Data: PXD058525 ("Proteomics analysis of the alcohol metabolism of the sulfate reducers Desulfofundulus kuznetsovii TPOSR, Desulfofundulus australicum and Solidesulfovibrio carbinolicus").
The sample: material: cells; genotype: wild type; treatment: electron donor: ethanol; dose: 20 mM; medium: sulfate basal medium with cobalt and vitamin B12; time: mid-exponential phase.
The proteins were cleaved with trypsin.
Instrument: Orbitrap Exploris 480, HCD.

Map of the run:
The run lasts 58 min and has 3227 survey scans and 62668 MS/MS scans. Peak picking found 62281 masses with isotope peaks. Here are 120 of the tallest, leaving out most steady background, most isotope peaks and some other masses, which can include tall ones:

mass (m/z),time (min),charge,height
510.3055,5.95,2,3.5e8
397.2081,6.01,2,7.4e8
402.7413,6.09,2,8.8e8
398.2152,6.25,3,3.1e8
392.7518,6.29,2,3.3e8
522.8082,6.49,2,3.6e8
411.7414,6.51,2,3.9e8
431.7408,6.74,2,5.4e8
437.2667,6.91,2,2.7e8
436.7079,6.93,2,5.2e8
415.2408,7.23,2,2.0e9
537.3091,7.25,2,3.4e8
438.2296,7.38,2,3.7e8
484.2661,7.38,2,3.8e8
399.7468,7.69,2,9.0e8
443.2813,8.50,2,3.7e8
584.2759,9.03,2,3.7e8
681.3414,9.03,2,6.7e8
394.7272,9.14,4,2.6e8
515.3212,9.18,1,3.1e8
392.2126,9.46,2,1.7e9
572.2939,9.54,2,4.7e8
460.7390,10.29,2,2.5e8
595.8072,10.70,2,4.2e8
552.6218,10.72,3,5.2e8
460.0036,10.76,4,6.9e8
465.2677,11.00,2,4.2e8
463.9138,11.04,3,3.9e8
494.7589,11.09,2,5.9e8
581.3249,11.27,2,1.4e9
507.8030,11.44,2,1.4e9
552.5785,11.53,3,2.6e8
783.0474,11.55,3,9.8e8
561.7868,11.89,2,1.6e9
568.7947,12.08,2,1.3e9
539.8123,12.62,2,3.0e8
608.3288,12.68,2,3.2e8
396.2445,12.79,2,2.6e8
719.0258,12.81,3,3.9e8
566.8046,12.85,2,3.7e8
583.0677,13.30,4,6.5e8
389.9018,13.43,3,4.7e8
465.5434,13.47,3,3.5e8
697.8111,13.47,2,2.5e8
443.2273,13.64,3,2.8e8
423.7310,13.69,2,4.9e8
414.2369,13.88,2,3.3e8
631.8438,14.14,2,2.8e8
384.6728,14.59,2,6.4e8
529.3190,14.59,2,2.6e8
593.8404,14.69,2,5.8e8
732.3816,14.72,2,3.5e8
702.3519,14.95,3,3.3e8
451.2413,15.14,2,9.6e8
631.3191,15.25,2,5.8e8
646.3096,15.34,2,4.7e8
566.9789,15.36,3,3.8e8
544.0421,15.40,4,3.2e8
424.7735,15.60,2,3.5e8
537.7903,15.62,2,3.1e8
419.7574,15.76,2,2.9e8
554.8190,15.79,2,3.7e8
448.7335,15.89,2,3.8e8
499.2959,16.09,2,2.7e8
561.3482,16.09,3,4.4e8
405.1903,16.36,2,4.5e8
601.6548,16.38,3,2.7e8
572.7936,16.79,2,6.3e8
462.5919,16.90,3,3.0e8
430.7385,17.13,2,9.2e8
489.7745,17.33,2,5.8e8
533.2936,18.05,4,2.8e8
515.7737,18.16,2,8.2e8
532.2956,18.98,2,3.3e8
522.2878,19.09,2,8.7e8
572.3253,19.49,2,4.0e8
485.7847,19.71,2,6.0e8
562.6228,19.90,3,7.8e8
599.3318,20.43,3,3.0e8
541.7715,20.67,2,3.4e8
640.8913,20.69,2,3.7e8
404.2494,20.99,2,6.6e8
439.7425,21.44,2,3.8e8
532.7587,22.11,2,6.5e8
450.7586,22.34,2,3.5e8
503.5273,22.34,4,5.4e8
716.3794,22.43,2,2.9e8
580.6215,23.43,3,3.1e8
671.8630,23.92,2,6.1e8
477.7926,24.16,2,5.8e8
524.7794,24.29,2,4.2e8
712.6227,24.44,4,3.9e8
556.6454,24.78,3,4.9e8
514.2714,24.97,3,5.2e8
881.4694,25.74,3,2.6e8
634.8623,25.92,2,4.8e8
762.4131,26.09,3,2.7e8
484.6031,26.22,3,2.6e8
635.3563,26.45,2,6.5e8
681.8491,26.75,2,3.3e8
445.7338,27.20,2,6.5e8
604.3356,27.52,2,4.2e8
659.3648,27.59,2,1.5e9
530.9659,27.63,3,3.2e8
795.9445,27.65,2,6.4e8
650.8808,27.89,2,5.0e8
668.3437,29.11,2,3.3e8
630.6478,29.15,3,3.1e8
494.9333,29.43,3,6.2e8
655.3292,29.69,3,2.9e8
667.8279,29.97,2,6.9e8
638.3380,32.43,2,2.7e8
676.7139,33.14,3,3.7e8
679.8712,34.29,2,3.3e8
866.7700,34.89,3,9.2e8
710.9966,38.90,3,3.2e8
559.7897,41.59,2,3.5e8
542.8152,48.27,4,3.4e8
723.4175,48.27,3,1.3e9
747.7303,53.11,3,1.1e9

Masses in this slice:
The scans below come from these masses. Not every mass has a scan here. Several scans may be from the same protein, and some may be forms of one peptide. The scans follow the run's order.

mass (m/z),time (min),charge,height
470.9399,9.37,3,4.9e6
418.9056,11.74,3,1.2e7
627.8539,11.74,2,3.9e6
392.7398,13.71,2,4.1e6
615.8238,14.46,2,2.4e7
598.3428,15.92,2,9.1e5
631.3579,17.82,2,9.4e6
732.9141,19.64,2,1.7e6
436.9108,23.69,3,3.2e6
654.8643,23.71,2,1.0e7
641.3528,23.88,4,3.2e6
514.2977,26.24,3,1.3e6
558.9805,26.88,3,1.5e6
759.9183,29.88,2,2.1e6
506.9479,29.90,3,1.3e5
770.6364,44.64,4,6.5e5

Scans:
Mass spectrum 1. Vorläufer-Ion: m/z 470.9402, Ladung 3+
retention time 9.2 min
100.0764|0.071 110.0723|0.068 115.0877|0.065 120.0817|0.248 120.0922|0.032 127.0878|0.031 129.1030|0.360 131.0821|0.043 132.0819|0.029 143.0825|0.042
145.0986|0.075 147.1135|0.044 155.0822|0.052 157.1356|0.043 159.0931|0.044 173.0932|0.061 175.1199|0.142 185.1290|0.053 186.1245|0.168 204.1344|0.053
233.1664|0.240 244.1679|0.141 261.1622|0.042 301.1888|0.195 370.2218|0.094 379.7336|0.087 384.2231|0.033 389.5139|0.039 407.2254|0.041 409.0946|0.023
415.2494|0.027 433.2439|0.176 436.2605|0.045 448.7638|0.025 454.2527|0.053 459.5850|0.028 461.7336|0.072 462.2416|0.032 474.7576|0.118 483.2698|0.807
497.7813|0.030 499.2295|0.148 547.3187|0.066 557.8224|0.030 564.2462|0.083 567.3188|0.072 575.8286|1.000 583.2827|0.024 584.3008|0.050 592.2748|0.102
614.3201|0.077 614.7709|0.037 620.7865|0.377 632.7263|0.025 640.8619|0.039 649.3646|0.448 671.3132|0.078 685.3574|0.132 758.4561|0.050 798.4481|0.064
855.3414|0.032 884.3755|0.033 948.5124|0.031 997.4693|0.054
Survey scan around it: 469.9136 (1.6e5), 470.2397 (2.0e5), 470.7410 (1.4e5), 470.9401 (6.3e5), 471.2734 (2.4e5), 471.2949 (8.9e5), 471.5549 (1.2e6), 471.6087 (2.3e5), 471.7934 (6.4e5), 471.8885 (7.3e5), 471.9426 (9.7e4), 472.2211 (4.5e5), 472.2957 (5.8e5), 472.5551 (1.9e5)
Fragment annotation:
y1 +R: 175.12
y6 2+: 370.22
y8 2+ +PE: 483.27
y9 2+ +K: 547.32
y10 2+ +G: 575.83
y10 3+: 384.22
y11 2+ +F: 649.36
y11 3+: 433.24
b2 +LF: 261.16
y8-NH3: 948.51
y8-NH3 2+: 474.76
y10-NH3 2+: 567.32
a2: 233.17
GK internal: 186.12
imm H: 110.07
imm F: 120.08
Best candidate: LFGKPELHGTRR - 99%
Source protein: Formate-dependent phosphoribosylglycinamide formyltransferase (purT, A0A4P6HHF1, Solidesulfovibrio carbinolicus)

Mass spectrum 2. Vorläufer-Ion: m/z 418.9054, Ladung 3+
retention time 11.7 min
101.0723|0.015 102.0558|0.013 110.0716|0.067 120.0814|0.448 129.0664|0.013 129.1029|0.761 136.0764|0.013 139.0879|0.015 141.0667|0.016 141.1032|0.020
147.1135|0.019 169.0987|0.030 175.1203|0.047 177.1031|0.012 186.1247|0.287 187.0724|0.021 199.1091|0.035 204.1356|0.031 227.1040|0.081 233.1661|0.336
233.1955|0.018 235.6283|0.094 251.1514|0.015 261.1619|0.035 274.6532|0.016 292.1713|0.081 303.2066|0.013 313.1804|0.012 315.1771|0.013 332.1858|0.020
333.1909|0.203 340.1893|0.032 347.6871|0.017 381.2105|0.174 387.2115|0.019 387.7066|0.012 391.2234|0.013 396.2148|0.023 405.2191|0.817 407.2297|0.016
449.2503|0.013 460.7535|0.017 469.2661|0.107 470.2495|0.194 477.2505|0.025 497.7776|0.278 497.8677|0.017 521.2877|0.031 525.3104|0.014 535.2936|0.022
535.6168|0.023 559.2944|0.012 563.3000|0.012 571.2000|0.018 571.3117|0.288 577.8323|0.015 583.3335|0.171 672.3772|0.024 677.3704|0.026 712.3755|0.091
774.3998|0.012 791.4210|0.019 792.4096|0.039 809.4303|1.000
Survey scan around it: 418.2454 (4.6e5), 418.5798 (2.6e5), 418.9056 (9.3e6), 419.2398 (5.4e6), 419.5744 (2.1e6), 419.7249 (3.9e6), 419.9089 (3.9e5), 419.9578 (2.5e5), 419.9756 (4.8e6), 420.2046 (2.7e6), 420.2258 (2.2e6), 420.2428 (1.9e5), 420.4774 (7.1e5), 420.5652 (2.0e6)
Relative to scan 1, this peptide measures about 156.10 Da lighter. Shared peaks include that scan's b2 and y1. Moved by the same mass, divided by the ion's charge: scan 1's y6 2+ to 292.17 (y5 2+ here), y8 2+ to 405.22 (y7 2+ here), y9 2+ to 469.27 (y8 2+ here), y10 2+ to 497.78 (y9 2+ here), y10 3+ to 332.19 (y9 3+ here).
Fragment annotation:
y1 +R: 175.12
y3 +GT: 333.19
y4 +H: 470.25
y4 2+: 235.63
y5 +L: 583.33
y5 2+: 292.17
y6 +E: 712.38
y7 +P: 809.43
y7 2+: 405.22
y8 2+ +K: 469.27
y8 3+: 313.18
y9 2+ +G: 497.78
y9 3+: 332.19
y10 2+ +F: 571.31
y10 3+: 381.21
b2 +LF: 261.16
b6: 672.38
y3-H2O: 315.18
y6-H2O 2+: 347.69
y7-H2O: 791.42
y7-NH3: 792.41
y7-H2O 2+: 396.21
y8-NH3 2+: 460.75
a2: 233.17
GK internal: 186.12
PE-CO internal: 199.11
PE internal: 227.10
LH internal: 251.15
PEL internal: 340.19
PELH internal: 477.25
imm E: 102.06
imm H: 110.07
imm F: 120.08
Best candidate: LFGKPELHGTR - 99%
Source protein: Formate-dependent phosphoribosylglycinamide formyltransferase (purT, A0A4P6HHF1, Solidesulfovibrio carbinolicus)

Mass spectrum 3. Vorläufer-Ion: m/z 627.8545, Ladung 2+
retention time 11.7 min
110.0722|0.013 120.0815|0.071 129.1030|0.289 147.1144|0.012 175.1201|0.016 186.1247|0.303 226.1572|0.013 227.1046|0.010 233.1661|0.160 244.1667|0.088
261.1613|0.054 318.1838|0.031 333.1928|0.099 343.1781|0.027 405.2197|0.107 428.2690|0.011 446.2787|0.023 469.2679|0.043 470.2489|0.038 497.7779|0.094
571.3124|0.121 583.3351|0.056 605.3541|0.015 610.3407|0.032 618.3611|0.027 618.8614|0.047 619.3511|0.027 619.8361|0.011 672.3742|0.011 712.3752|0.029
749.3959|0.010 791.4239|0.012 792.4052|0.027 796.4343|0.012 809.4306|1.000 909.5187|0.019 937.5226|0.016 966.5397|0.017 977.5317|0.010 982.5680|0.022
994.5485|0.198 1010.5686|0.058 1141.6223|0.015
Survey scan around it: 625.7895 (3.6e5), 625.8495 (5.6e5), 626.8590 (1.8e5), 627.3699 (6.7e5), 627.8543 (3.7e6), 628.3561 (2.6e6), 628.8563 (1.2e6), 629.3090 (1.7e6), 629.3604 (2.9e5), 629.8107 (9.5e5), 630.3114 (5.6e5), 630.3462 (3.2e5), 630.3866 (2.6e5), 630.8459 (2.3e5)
The same neutral mass as scan 2, at another charge and at about the same time. Shared peaks include that scan's y4, y5, y6, y7, y7 2+, y8 2+, y9 2+ and y10 2+.
Fragment annotation:
y1 +R: 175.12
y3 +GT: 333.19
y4 +H: 470.25
y5 +L: 583.34
y6 +E: 712.38
y7 +P: 809.43
y7 2+: 405.22
y8 +K: 937.52
y8 2+: 469.27
y9 +G: 994.55
y9 2+: 497.78
y10 +F: 1141.62
y10 2+: 571.31
b2 +LF: 261.16
b3 +G: 318.18
b4 +K: 446.28
b6 +PE: 672.37
y7-H2O: 791.42
y7-NH3: 792.41
b4-H2O: 428.27
a2: 233.17
GK internal: 186.12
KP internal: 226.16
PE internal: 227.10
imm H: 110.07
imm F: 120.08
Best candidate: LFGKPELHGTR - 99%
Source protein: Formate-dependent phosphoribosylglycinamide formyltransferase (purT, A0A4P6HHF1, Solidesulfovibrio carbinolicus)

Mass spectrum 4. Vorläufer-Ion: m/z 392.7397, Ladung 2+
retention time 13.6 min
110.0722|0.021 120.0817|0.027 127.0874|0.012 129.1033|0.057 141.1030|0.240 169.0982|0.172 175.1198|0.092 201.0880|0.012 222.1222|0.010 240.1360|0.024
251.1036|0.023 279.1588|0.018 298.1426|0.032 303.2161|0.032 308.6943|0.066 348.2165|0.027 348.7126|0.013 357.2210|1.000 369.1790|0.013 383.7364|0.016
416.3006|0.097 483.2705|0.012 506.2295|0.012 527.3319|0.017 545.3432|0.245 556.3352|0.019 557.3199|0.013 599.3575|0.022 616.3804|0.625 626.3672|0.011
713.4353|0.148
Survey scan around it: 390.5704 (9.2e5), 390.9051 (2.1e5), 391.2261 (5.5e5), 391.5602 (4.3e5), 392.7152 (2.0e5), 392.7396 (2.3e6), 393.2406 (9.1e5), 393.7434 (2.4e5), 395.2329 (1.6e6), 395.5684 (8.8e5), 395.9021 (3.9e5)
Fragment annotation:
y1 +R: 175.12
y3 +KL: 416.30
y4 +E: 545.34
y5 +A: 616.38
y5 2+: 308.69
y6 +P: 713.44
y6 2+: 357.22
b2 +AP: 169.10
b3 +A: 240.14
b4 +E: 369.18
y4-H2O: 527.33
y5-NH3: 599.36
y6-H2O 2+: 348.22
b3-H2O: 222.12
a2: 141.10
prec-H2O 2+: 383.74
AE internal: 201.09
PAE internal: 298.14
Best candidate: APAEKLR - 90%
Source protein: Uncharacterized protein (GFC01_08475, A0A6N7IQJ2, Desulfofundulus thermobenzoicus)

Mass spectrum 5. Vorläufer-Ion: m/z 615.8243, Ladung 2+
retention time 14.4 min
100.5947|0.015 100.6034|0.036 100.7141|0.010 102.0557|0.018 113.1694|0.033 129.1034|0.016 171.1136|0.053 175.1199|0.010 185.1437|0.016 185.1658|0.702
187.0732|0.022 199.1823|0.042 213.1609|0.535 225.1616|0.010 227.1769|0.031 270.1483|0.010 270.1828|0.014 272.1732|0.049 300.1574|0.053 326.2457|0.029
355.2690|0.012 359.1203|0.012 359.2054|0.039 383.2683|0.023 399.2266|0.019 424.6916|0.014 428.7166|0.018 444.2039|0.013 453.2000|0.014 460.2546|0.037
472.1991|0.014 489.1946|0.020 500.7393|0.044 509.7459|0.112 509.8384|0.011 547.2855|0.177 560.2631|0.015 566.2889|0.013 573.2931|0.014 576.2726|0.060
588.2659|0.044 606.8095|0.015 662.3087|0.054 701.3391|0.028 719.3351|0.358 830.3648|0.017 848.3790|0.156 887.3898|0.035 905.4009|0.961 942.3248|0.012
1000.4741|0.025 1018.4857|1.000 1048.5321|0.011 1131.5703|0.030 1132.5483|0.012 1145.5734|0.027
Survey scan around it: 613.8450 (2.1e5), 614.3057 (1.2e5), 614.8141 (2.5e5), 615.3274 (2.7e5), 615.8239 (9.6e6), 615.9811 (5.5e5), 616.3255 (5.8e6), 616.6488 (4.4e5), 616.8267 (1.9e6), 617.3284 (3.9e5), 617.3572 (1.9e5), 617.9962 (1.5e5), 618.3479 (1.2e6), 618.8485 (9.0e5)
Fragment annotation:
y1 +R: 175.12
y2 +P: 272.17
y3 +S: 359.21
y4 +T: 460.25
y5 +S: 547.29
y6 +D: 662.31
y7 +G: 719.34
y8 +E: 848.38
y8 2+: 424.69
y9 +G: 905.40
y9 2+: 453.20
y10 +L: 1018.49
y10 2+: 509.75
y11 +I: 1131.57
y11 2+: 566.29
b2 +VI: 213.16
b3 +L: 326.25
b4 +G: 383.27
y8-H2O: 830.36
y9-H2O: 887.39
y10-H2O: 1000.47
y10-H2O 2+: 500.74
a2: 185.17
LG internal: 171.11
GE internal: 187.07
IL-CO internal: 199.18
IL internal: 227.18
LGE internal: 300.16
GEGD internal: 359.12
imm E: 102.06
Best candidate: VILGEGDSTSPR - 99%
Source protein: Formate-dependent phosphoribosylglycinamide formyltransferase (purT, A0A4P6HHF1, Solidesulfovibrio carbinolicus)

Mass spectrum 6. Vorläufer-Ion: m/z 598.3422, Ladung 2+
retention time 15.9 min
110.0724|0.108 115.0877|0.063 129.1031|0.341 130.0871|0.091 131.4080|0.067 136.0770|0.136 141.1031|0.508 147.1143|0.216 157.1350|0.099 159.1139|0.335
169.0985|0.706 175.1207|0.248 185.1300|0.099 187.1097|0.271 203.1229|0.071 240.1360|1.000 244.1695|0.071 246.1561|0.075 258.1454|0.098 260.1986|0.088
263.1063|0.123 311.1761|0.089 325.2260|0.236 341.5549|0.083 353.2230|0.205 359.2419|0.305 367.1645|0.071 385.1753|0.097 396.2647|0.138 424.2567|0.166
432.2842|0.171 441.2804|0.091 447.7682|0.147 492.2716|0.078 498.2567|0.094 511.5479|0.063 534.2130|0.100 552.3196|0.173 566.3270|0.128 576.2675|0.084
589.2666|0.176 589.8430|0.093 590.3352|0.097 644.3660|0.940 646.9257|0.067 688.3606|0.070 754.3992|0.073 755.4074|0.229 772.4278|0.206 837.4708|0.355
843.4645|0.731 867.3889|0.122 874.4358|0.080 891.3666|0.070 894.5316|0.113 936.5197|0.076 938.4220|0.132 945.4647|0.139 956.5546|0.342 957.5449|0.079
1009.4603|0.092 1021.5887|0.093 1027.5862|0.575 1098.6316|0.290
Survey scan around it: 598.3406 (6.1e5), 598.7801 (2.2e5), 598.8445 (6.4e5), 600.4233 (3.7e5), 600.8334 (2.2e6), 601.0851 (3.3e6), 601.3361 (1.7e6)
Fragment annotation:
y1 +K: 147.11
y2 +I: 260.20
y4 +TA: 432.28
y6 +PD: 644.37
y7 +Q: 772.43
y8 +A: 843.46
y9 +L: 956.55
y10 +A: 1027.59
y11 +A: 1098.63
b2 +PA: 169.10
b3 +A: 240.14
b4 +L: 353.22
b5 +A: 424.26
b6 +Q: 552.32
y1-H2O: 129.10
y1-NH3: 130.09
y7-NH3: 755.41
a2: 141.10
a4: 325.23
a5: 396.26
AL-CO internal: 157.14
AL internal: 185.13
PDTA internal: 385.18
PDTAI internal: 498.26
Best candidate: PAALAQPDTAIK - 99%
Source protein: Formate-dependent phosphoribosylglycinamide formyltransferase (purT, A0A4P6HHF1, Solidesulfovibrio carbinolicus)

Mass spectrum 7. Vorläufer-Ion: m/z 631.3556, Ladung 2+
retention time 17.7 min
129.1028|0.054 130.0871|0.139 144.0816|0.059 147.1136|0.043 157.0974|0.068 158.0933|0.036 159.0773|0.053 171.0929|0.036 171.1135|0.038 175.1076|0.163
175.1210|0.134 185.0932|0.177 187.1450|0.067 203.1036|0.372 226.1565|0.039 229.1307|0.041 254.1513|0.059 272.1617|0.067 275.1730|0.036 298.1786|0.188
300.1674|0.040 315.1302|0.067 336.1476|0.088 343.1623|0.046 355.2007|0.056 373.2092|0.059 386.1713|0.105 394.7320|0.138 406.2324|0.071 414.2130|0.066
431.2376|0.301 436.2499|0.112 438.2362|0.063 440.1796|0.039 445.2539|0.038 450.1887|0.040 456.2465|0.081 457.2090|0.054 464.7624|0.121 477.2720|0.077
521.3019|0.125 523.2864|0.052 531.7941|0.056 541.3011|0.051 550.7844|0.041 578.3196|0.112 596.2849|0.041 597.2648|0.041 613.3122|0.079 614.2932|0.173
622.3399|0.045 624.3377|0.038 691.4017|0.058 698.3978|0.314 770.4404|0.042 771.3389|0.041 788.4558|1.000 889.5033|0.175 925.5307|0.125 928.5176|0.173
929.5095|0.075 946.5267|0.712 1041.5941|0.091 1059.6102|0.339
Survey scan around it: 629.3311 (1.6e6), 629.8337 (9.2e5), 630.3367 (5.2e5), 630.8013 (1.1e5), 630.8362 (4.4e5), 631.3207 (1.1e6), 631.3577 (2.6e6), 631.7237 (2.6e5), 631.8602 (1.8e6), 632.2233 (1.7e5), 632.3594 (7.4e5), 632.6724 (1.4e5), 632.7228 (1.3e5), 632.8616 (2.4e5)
Fragment annotation:
y1 +K: 147.11
y4 +SAT: 406.23
y5 +A: 477.27
y6 +T: 578.32
y7 +L: 691.40
y8 +P: 788.46
y8 2+: 394.73
y9 +T: 889.50
y9 2+: 445.25
y10 +G: 946.53
y11 +I: 1059.61
b2 +TT: 203.10
b4 +IG: 373.21
y1-H2O: 129.10
y1-NH3: 130.09
y8-H2O: 770.44
y9-H2O 2+: 436.25
y10-H2O: 928.52
y10-H2O 2+: 464.76
y11-H2O: 1041.59
y11-H2O 2+: 521.30
b2-H2O: 185.09
b3-H2O: 298.18
b4-H2O: 355.20
b5-H2O: 456.25
a2: 175.11
GT internal: 159.08
IG internal: 171.11
TIG-H2O internal: 254.15
TIG internal: 272.16
PLTASA internal: 541.30
Best candidate: TTIGTPLTASATK - 99%
Source protein: Formate-dependent phosphoribosylglycinamide formyltransferase (purT, A0A4P6HHF1, Solidesulfovibrio carbinolicus)

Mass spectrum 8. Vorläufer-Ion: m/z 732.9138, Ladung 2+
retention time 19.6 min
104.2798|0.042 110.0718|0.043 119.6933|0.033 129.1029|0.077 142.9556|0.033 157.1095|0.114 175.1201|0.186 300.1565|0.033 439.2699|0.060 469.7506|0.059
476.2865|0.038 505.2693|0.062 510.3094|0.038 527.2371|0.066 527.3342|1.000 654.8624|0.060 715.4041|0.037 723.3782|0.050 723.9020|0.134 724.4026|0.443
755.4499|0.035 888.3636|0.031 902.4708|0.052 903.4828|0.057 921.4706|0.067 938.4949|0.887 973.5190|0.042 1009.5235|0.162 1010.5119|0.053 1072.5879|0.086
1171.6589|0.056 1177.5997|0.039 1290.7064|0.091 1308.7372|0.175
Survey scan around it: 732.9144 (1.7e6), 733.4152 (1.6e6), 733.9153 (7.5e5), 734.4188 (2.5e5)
Fragment annotation:
y1 +R: 175.12
y5: 527.33
y7 +LD: 755.45
y9 +SM: 973.52
y10 +V: 1072.59
y11 +V: 1171.66
y12 2+ +H: 654.86
b8: 938.49
b8 2+: 469.75
b9 +A: 1009.52
b9 2+: 505.27
b12 +PAL: 1290.71
y1-H2O: 157.11
y4-NH3: 439.27
y5-NH3: 510.31
b8-NH3: 921.47
prec-H2O 2+: 723.90
prec-NH3 2+: 724.40
LDA internal: 300.16
imm H: 110.07
Best candidate: RHVVSMLDAPALR - 99%
Source protein: Formate-dependent phosphoribosylglycinamide formyltransferase (purT, A0A4P6HHF1, Solidesulfovibrio carbinolicus)

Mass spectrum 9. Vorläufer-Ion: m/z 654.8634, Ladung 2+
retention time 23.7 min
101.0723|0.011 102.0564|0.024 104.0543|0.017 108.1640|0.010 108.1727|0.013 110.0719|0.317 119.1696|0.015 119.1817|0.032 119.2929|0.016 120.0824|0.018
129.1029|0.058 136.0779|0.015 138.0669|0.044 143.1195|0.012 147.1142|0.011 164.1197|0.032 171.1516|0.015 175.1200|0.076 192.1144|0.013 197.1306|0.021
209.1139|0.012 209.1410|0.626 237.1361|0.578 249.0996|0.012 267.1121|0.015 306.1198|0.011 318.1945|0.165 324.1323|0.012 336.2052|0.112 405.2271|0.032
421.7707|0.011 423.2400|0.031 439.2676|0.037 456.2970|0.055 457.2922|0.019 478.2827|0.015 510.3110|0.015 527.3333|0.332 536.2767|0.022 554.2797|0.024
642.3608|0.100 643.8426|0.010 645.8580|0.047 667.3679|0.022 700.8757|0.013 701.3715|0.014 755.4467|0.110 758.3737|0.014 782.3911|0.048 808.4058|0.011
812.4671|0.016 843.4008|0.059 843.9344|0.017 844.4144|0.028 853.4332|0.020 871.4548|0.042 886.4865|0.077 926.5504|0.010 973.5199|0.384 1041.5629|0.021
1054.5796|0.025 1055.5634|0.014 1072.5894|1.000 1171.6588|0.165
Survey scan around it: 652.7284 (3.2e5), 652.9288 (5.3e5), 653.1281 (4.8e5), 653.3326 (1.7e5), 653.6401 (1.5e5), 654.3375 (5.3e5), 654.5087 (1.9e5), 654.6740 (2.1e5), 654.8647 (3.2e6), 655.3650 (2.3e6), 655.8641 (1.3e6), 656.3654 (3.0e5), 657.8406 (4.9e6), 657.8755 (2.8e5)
Against scan 8, the neutral mass is about 156.10 Da lighter. The peaks in common include scan 8's y1, y5, y7, y9, y10 and y11. Moved by the same mass: that scan's b8 to 782.39 (b7 here), b9 to 853.43 (b8 here).
Fragment annotation:
y1 +R: 175.12
y4 +PAL: 456.30
y5 +A: 527.33
y6 +D: 642.36
y7 +L: 755.45
y8 +M: 886.49
y9 +S: 973.52
y10 +V: 1072.59
y11 +V: 1171.66
b2 +HV: 237.14
b3 +V: 336.21
b4 +S: 423.24
b5 +M: 554.28
b6 +L: 667.37
b7 +D: 782.39
b8 +A: 853.43
y4-NH3: 439.27
y5-NH3: 510.31
y10-H2O: 1054.58
y10-NH3: 1055.56
b3-H2O: 318.19
b4-H2O: 405.23
a2: 209.14
prec-H2O 2+: 645.86
imm M: 104.05
imm H: 110.07
Best candidate: HVVSMLDAPALR - 99%
Source protein: Formate-dependent phosphoribosylglycinamide formyltransferase (purT, A0A4P6HHF1, Solidesulfovibrio carbinolicus)

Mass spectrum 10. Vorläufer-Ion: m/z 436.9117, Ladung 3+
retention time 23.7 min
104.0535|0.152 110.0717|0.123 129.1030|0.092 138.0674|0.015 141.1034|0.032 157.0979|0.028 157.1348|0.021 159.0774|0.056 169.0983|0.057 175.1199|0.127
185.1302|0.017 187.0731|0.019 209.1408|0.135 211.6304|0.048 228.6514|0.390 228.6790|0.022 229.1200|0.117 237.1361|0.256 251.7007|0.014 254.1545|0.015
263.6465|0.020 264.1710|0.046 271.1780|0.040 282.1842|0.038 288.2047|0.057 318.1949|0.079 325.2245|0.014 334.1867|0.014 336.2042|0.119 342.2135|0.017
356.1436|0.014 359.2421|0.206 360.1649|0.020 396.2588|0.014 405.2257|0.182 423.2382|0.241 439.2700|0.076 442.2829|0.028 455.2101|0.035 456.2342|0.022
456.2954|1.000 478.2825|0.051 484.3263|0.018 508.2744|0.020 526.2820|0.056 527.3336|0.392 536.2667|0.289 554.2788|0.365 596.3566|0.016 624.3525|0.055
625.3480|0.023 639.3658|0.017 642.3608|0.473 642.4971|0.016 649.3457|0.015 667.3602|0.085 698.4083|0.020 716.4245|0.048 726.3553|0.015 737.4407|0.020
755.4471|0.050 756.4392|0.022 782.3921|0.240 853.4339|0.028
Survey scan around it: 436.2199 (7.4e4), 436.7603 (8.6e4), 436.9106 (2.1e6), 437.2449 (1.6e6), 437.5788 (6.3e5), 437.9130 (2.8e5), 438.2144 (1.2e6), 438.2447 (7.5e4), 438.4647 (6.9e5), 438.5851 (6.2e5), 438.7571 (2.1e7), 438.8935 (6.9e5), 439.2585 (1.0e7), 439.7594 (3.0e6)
The same neutral mass as scan 9, at another charge and at about the same time. The peaks in common include that scan's b6, b7, b8, y1, y4, y5, y6 and y7.
Fragment annotation:
y1 +R: 175.12
y2 +L: 288.20
y3 +A: 359.24
y4 +P: 456.30
y4 2+: 228.65
y5 +A: 527.33
y5 2+: 264.17
y6 +D: 642.36
y7 +L: 755.45
b2 +HV: 237.14
b3 +V: 336.20
b4 +S: 423.24
b5 +M: 554.28
b6 +L: 667.36
b6 2+: 334.19
b7 +D: 782.39
b8 +A: 853.43
y2-NH3: 271.18
y3-NH3: 342.21
y4-NH3: 439.27
y6-H2O: 624.35
y7-H2O: 737.44
b3-H2O: 318.19
b4-H2O: 405.23
b5-H2O: 536.27
a2: 209.14
a5: 526.28
a6: 639.37
AP-CO internal: 141.10
AL-CO internal: 157.13
DA-CO internal: 159.08
AP internal: 169.10
AL internal: 185.13
DA internal: 187.07
LD internal: 229.12
PAL internal: 282.18
imm M: 104.05
imm H: 110.07
Best candidate: HVVSMLDAPALR - 99%
Source protein: Formate-dependent phosphoribosylglycinamide formyltransferase (purT, A0A4P6HHF1, Solidesulfovibrio carbinolicus)

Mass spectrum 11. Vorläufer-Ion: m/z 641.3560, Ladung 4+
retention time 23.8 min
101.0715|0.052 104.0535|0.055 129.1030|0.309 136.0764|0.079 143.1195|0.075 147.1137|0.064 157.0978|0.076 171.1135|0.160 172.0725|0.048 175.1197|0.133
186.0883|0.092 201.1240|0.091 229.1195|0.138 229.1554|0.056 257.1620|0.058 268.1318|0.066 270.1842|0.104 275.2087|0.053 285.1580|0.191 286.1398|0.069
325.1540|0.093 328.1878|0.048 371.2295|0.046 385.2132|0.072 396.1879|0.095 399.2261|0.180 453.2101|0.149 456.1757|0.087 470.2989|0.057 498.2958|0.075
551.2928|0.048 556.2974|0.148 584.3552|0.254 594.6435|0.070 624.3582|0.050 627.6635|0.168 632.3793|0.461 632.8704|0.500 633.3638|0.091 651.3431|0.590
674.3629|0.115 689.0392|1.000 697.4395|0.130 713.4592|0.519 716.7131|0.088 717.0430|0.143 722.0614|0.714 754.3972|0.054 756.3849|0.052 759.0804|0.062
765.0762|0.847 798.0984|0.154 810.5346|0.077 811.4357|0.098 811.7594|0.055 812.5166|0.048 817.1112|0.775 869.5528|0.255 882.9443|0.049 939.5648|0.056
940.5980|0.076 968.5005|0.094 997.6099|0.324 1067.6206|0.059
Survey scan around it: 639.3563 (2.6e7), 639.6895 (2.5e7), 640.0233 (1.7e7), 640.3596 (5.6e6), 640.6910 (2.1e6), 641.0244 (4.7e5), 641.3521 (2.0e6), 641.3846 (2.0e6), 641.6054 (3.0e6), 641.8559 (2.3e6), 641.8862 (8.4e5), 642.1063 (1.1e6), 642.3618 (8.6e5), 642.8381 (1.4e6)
Fragment annotation:
y1 +R: 175.12
y12 2+: 674.36
y14 3+ +RY: 556.30
y15 3+ +D: 594.64
y16 3+ +V: 627.66
y17 3+ +A: 651.34
y18 3+ +I: 689.04
y19 3+ +V: 722.06
y20 3+ +E: 765.08
y21 3+ +V: 798.10
y22 3+ +G: 817.11
b2 +LG: 171.11
b3 +V: 270.18
b4 +E: 399.23
b5 +V: 498.30
y15-NH3 2+: 882.94
a2: 143.12
a4: 371.23
a5: 470.30
GV-CO internal: 129.10
GV internal: 157.10
VE-CO internal: 201.12
VE internal: 229.12
GVE-H2O internal: 268.13
GVE internal: 286.14
VEV internal: 328.19
GVEV internal: 385.21
imm Q: 101.07
imm M: 104.05
imm Y: 136.08
Best candidate: LGVEVIAVDRYPNAPAMQVAHRR - 90%
Source protein: Formate-dependent phosphoribosylglycinamide formyltransferase (purT, A0A4P6HHF1, Solidesulfovibrio carbinolicus)
Another precursor seems to contribute: QGVGAGVPLTGVVK, charge 2, m/z 641.38; its peaks: y1 147.11, b2 186.09, b3 285.16, y7 713.46, y9 869.55, y11 997.61

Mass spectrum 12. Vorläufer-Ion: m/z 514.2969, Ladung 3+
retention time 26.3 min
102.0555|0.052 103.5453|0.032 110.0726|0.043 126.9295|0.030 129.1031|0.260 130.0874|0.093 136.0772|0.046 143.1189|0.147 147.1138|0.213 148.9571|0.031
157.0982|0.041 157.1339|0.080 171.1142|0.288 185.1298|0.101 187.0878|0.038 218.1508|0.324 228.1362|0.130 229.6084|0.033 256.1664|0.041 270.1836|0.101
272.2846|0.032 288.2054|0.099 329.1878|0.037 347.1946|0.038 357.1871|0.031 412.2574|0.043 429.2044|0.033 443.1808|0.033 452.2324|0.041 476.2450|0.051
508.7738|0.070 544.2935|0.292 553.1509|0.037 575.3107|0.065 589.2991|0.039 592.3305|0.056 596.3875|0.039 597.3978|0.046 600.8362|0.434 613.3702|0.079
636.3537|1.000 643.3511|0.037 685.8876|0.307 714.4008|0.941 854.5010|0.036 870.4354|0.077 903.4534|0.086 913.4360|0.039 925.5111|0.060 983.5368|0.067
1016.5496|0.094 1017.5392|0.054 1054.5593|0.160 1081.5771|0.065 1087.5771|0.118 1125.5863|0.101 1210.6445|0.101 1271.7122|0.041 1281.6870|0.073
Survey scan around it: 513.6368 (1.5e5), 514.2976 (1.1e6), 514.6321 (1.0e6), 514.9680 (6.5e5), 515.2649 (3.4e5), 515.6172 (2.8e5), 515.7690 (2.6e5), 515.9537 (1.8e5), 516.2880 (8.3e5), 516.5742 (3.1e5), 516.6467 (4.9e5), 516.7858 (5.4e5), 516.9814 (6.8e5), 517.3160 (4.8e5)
Fragment annotation:
y1 +K: 147.11
y2 +A: 218.15
y3 +E: 347.19
y4 +E: 476.25
y5 +V: 575.31
y8 +GRD: 903.45
y8 2+: 452.23
y9 +L: 1016.55
y9 2+: 508.77
y10 +A: 1087.58
y10 2+: 544.29
y11 2+ +L: 600.84
y12 +A: 1271.71
y12 2+: 636.35
y13 2+ +V: 685.89
y14 2+ +G: 714.40
b2 +LG: 171.11
b3 +V: 270.18
y1-H2O: 129.10
y1-NH3: 130.09
y3-H2O: 329.19
y11-NH3 2+: 592.33
a2: 143.12
GV internal: 157.10
AL-CO internal: 157.13
AL internal: 185.13
GVA internal: 228.14
ALA internal: 256.17
imm E: 102.06
Best candidate: LGVALALGRDVEEAK - 99%
Source protein: Formate-dependent phosphoribosylglycinamide formyltransferase (purT, A0A4P6HHF1, Solidesulfovibrio carbinolicus)

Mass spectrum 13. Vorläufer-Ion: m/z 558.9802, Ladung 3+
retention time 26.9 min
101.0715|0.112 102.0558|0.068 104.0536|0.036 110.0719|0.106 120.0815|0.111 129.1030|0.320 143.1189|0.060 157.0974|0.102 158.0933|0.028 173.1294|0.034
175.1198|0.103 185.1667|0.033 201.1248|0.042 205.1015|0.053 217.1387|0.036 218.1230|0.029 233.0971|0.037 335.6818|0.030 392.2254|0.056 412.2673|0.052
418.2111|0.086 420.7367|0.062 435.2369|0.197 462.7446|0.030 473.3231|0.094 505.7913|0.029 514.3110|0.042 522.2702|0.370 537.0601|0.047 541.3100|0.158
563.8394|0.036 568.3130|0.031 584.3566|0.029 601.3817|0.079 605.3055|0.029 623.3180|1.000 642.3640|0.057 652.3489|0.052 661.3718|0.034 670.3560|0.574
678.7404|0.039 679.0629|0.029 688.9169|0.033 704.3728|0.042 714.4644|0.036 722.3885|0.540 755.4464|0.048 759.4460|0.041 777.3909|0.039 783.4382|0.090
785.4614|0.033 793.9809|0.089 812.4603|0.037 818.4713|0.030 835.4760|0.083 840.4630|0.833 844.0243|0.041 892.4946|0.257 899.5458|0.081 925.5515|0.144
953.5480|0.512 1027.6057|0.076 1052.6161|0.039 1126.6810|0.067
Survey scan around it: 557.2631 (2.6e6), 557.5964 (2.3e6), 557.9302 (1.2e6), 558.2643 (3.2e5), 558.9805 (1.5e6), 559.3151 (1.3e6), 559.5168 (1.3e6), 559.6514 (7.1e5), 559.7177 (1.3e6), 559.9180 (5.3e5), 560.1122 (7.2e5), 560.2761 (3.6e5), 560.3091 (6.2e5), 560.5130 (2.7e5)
Fragment annotation:
y1 +R: 175.12
y3 +PY: 435.24
y3 2+: 218.12
y4 +S: 522.27
y5 +T: 623.32
y6 +V: 722.39
y7 +L: 835.48
y8 +G: 892.49
b4: 412.27
b5 +E: 541.31
b6 +E: 670.36
b6 2+: 335.68
b7 +L: 783.44
b7 2+: 392.23
b8 +G: 840.46
b8 2+: 420.74
b9 +L: 953.55
b10 +V: 1052.62
y1-NH3: 158.09
y3-NH3: 418.21
y5-H2O: 605.31
y6-H2O: 704.37
b6-H2O: 652.35
a6: 642.36
a7: 755.45
a9: 925.55
VT-CO internal: 173.13
VT internal: 201.12
imm E: 102.06
Best candidate: RLAAEELGLVTSPYR - 99%
Source protein: Formate-dependent phosphoribosylglycinamide formyltransferase (purT, A0A4P6HHF1, Solidesulfovibrio carbinolicus)
Another precursor seems to contribute: GVQTMIEGPGHVPLHLVQGQIQGIKR, charge 5, m/z 559.32; its peaks: b2 157.10, y4 473.32, y5 601.38, y6 714.46, y8 899.55, y9 1027.61, y10 1126.68

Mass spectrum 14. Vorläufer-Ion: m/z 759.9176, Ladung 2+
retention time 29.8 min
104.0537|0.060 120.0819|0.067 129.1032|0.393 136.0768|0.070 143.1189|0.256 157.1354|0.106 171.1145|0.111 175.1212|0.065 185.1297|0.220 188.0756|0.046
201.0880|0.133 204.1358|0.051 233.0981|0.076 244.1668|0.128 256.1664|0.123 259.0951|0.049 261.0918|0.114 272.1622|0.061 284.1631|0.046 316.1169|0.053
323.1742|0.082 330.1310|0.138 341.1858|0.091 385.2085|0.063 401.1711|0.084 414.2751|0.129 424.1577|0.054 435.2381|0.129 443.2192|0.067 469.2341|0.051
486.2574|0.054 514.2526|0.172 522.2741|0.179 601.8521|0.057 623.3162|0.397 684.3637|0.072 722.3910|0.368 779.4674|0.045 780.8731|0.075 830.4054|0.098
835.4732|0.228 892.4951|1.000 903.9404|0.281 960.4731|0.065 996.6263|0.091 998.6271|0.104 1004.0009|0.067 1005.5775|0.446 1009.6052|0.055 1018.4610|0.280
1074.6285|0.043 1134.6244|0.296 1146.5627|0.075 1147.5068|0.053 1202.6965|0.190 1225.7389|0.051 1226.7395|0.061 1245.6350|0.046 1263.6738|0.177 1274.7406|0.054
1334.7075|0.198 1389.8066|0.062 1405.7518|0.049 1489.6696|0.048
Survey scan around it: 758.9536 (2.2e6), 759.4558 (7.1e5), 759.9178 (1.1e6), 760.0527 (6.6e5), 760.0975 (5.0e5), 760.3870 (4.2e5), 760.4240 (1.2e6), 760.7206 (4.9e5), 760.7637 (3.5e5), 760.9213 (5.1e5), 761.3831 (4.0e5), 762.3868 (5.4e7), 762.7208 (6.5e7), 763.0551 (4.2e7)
Against scan 13, this peptide measures about 156.10 Da lighter. Recurring here: that scan's y1, y3, y4, y5, y6, y7 and y8. Moved by the same mass: scan 13's b4 to 256.17 (b3 here), b5 to 385.21 (b4 here), b6 to 514.25 (b5 here), b8 to 684.36 (b7 here).
Fragment annotation:
y1 +R: 175.12
y3 +PY: 435.24
y4 +S: 522.27
y5 +T: 623.32
y6 +V: 722.39
y7 +L: 835.47
y8 +G: 892.50
y9 +L: 1005.58
y10 +E: 1134.62
y11 +E: 1263.67
y12 +A: 1334.71
y13 +A: 1405.75
b2 +LA: 185.13
b3 +A: 256.17
b4 +E: 385.21
b5 +E: 514.25
b7 +LG: 684.36
y11-H2O: 1245.64
a2: 157.14
a5: 486.26
LG-CO internal: 143.12
LG internal: 171.11
AE internal: 201.09
EE internal: 259.10
AEE internal: 330.13
AAEE internal: 401.17
AEEL internal: 443.22
imm Y: 136.08
Best candidate: LAAEELGLVTSPYR - 99%
Source protein: Formate-dependent phosphoribosylglycinamide formyltransferase (purT, A0A4P6HHF1, Solidesulfovibrio carbinolicus)

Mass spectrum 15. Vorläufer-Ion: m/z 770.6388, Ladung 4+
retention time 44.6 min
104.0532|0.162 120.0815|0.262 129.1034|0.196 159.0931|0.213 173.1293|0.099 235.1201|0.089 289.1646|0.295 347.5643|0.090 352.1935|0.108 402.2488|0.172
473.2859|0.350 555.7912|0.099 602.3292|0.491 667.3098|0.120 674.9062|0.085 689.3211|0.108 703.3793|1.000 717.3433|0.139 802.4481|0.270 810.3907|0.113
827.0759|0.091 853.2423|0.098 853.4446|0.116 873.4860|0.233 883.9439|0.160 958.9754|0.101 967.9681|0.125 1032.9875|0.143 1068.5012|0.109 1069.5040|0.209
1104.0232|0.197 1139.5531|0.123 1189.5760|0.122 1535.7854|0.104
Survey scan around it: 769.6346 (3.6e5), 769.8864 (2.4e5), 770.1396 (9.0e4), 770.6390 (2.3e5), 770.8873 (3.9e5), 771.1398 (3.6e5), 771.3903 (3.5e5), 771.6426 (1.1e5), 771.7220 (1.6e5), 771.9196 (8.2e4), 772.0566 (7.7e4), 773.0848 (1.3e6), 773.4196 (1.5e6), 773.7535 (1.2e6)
Fragment annotation:
y3 +GGR: 289.16
y4 +L: 402.25
y5 +A: 473.29
y6 +E: 602.33
y7 +T: 703.38
y7 2+: 352.19
y8 +V: 802.45
y9 +A: 873.49
b19 2+: 1032.99
b20 2+ +A: 1068.50
b21 2+ +A: 1104.02
b22 2+ +A: 1139.55
PH internal: 235.12
imm M: 104.05
imm W: 159.09
Best candidate: ESWQPHPMSEAALAKAQAMAAAVTEALGGR - 90%
Source protein: Formate-dependent phosphoribosylglycinamide formyltransferase (purT, A0A4P6HHF1, Solidesulfovibrio carbinolicus)

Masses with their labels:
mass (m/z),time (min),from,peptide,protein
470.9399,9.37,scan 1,LFGKPELHGTRR,purT
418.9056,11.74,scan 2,LFGKPELHGTR,purT
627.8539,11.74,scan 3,LFGKPELHGTR,purT
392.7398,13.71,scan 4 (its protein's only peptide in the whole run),APAEKLR,Uncharacterized protein (A0A6N7IQJ2) (rests on one peptide)
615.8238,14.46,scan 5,VILGEGDSTSPR,purT
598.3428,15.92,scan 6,PAALAQPDTAIK,purT
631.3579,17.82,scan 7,TTIGTPLTASATK,purT
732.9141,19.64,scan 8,RHVVSMLDAPALR,purT
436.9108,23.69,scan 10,HVVSMLDAPALR,purT
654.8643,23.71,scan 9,HVVSMLDAPALR,purT
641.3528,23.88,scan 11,LGVEVIAVDRYPNAPAMQVAHRR,purT
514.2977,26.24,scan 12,LGVALALGRDVEEAK,purT
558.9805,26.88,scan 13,RLAAEELGLVTSPYR,purT
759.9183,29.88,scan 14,LAAEELGLVTSPYR,purT
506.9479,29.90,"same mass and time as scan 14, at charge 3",LAAEELGLVTSPYR,purT
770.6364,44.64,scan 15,ESWQPHPMSEAALAKAQAMAAAVTEALGGR,purT

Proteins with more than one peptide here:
- Scans 1, 2, 3, 5, 6, 7, 8, 9, 10, 11, 12, 13, 14 and 15: 12 peptides of Formate-dependent phosphoribosylglycinamide formyltransferase (purT, A0A4P6HHF1, Solidesulfovibrio carbinolicus). These scans cover residues 2-14, 34-68, 119-133, 232-261, 325-336 and 341-379 of its 393 residues.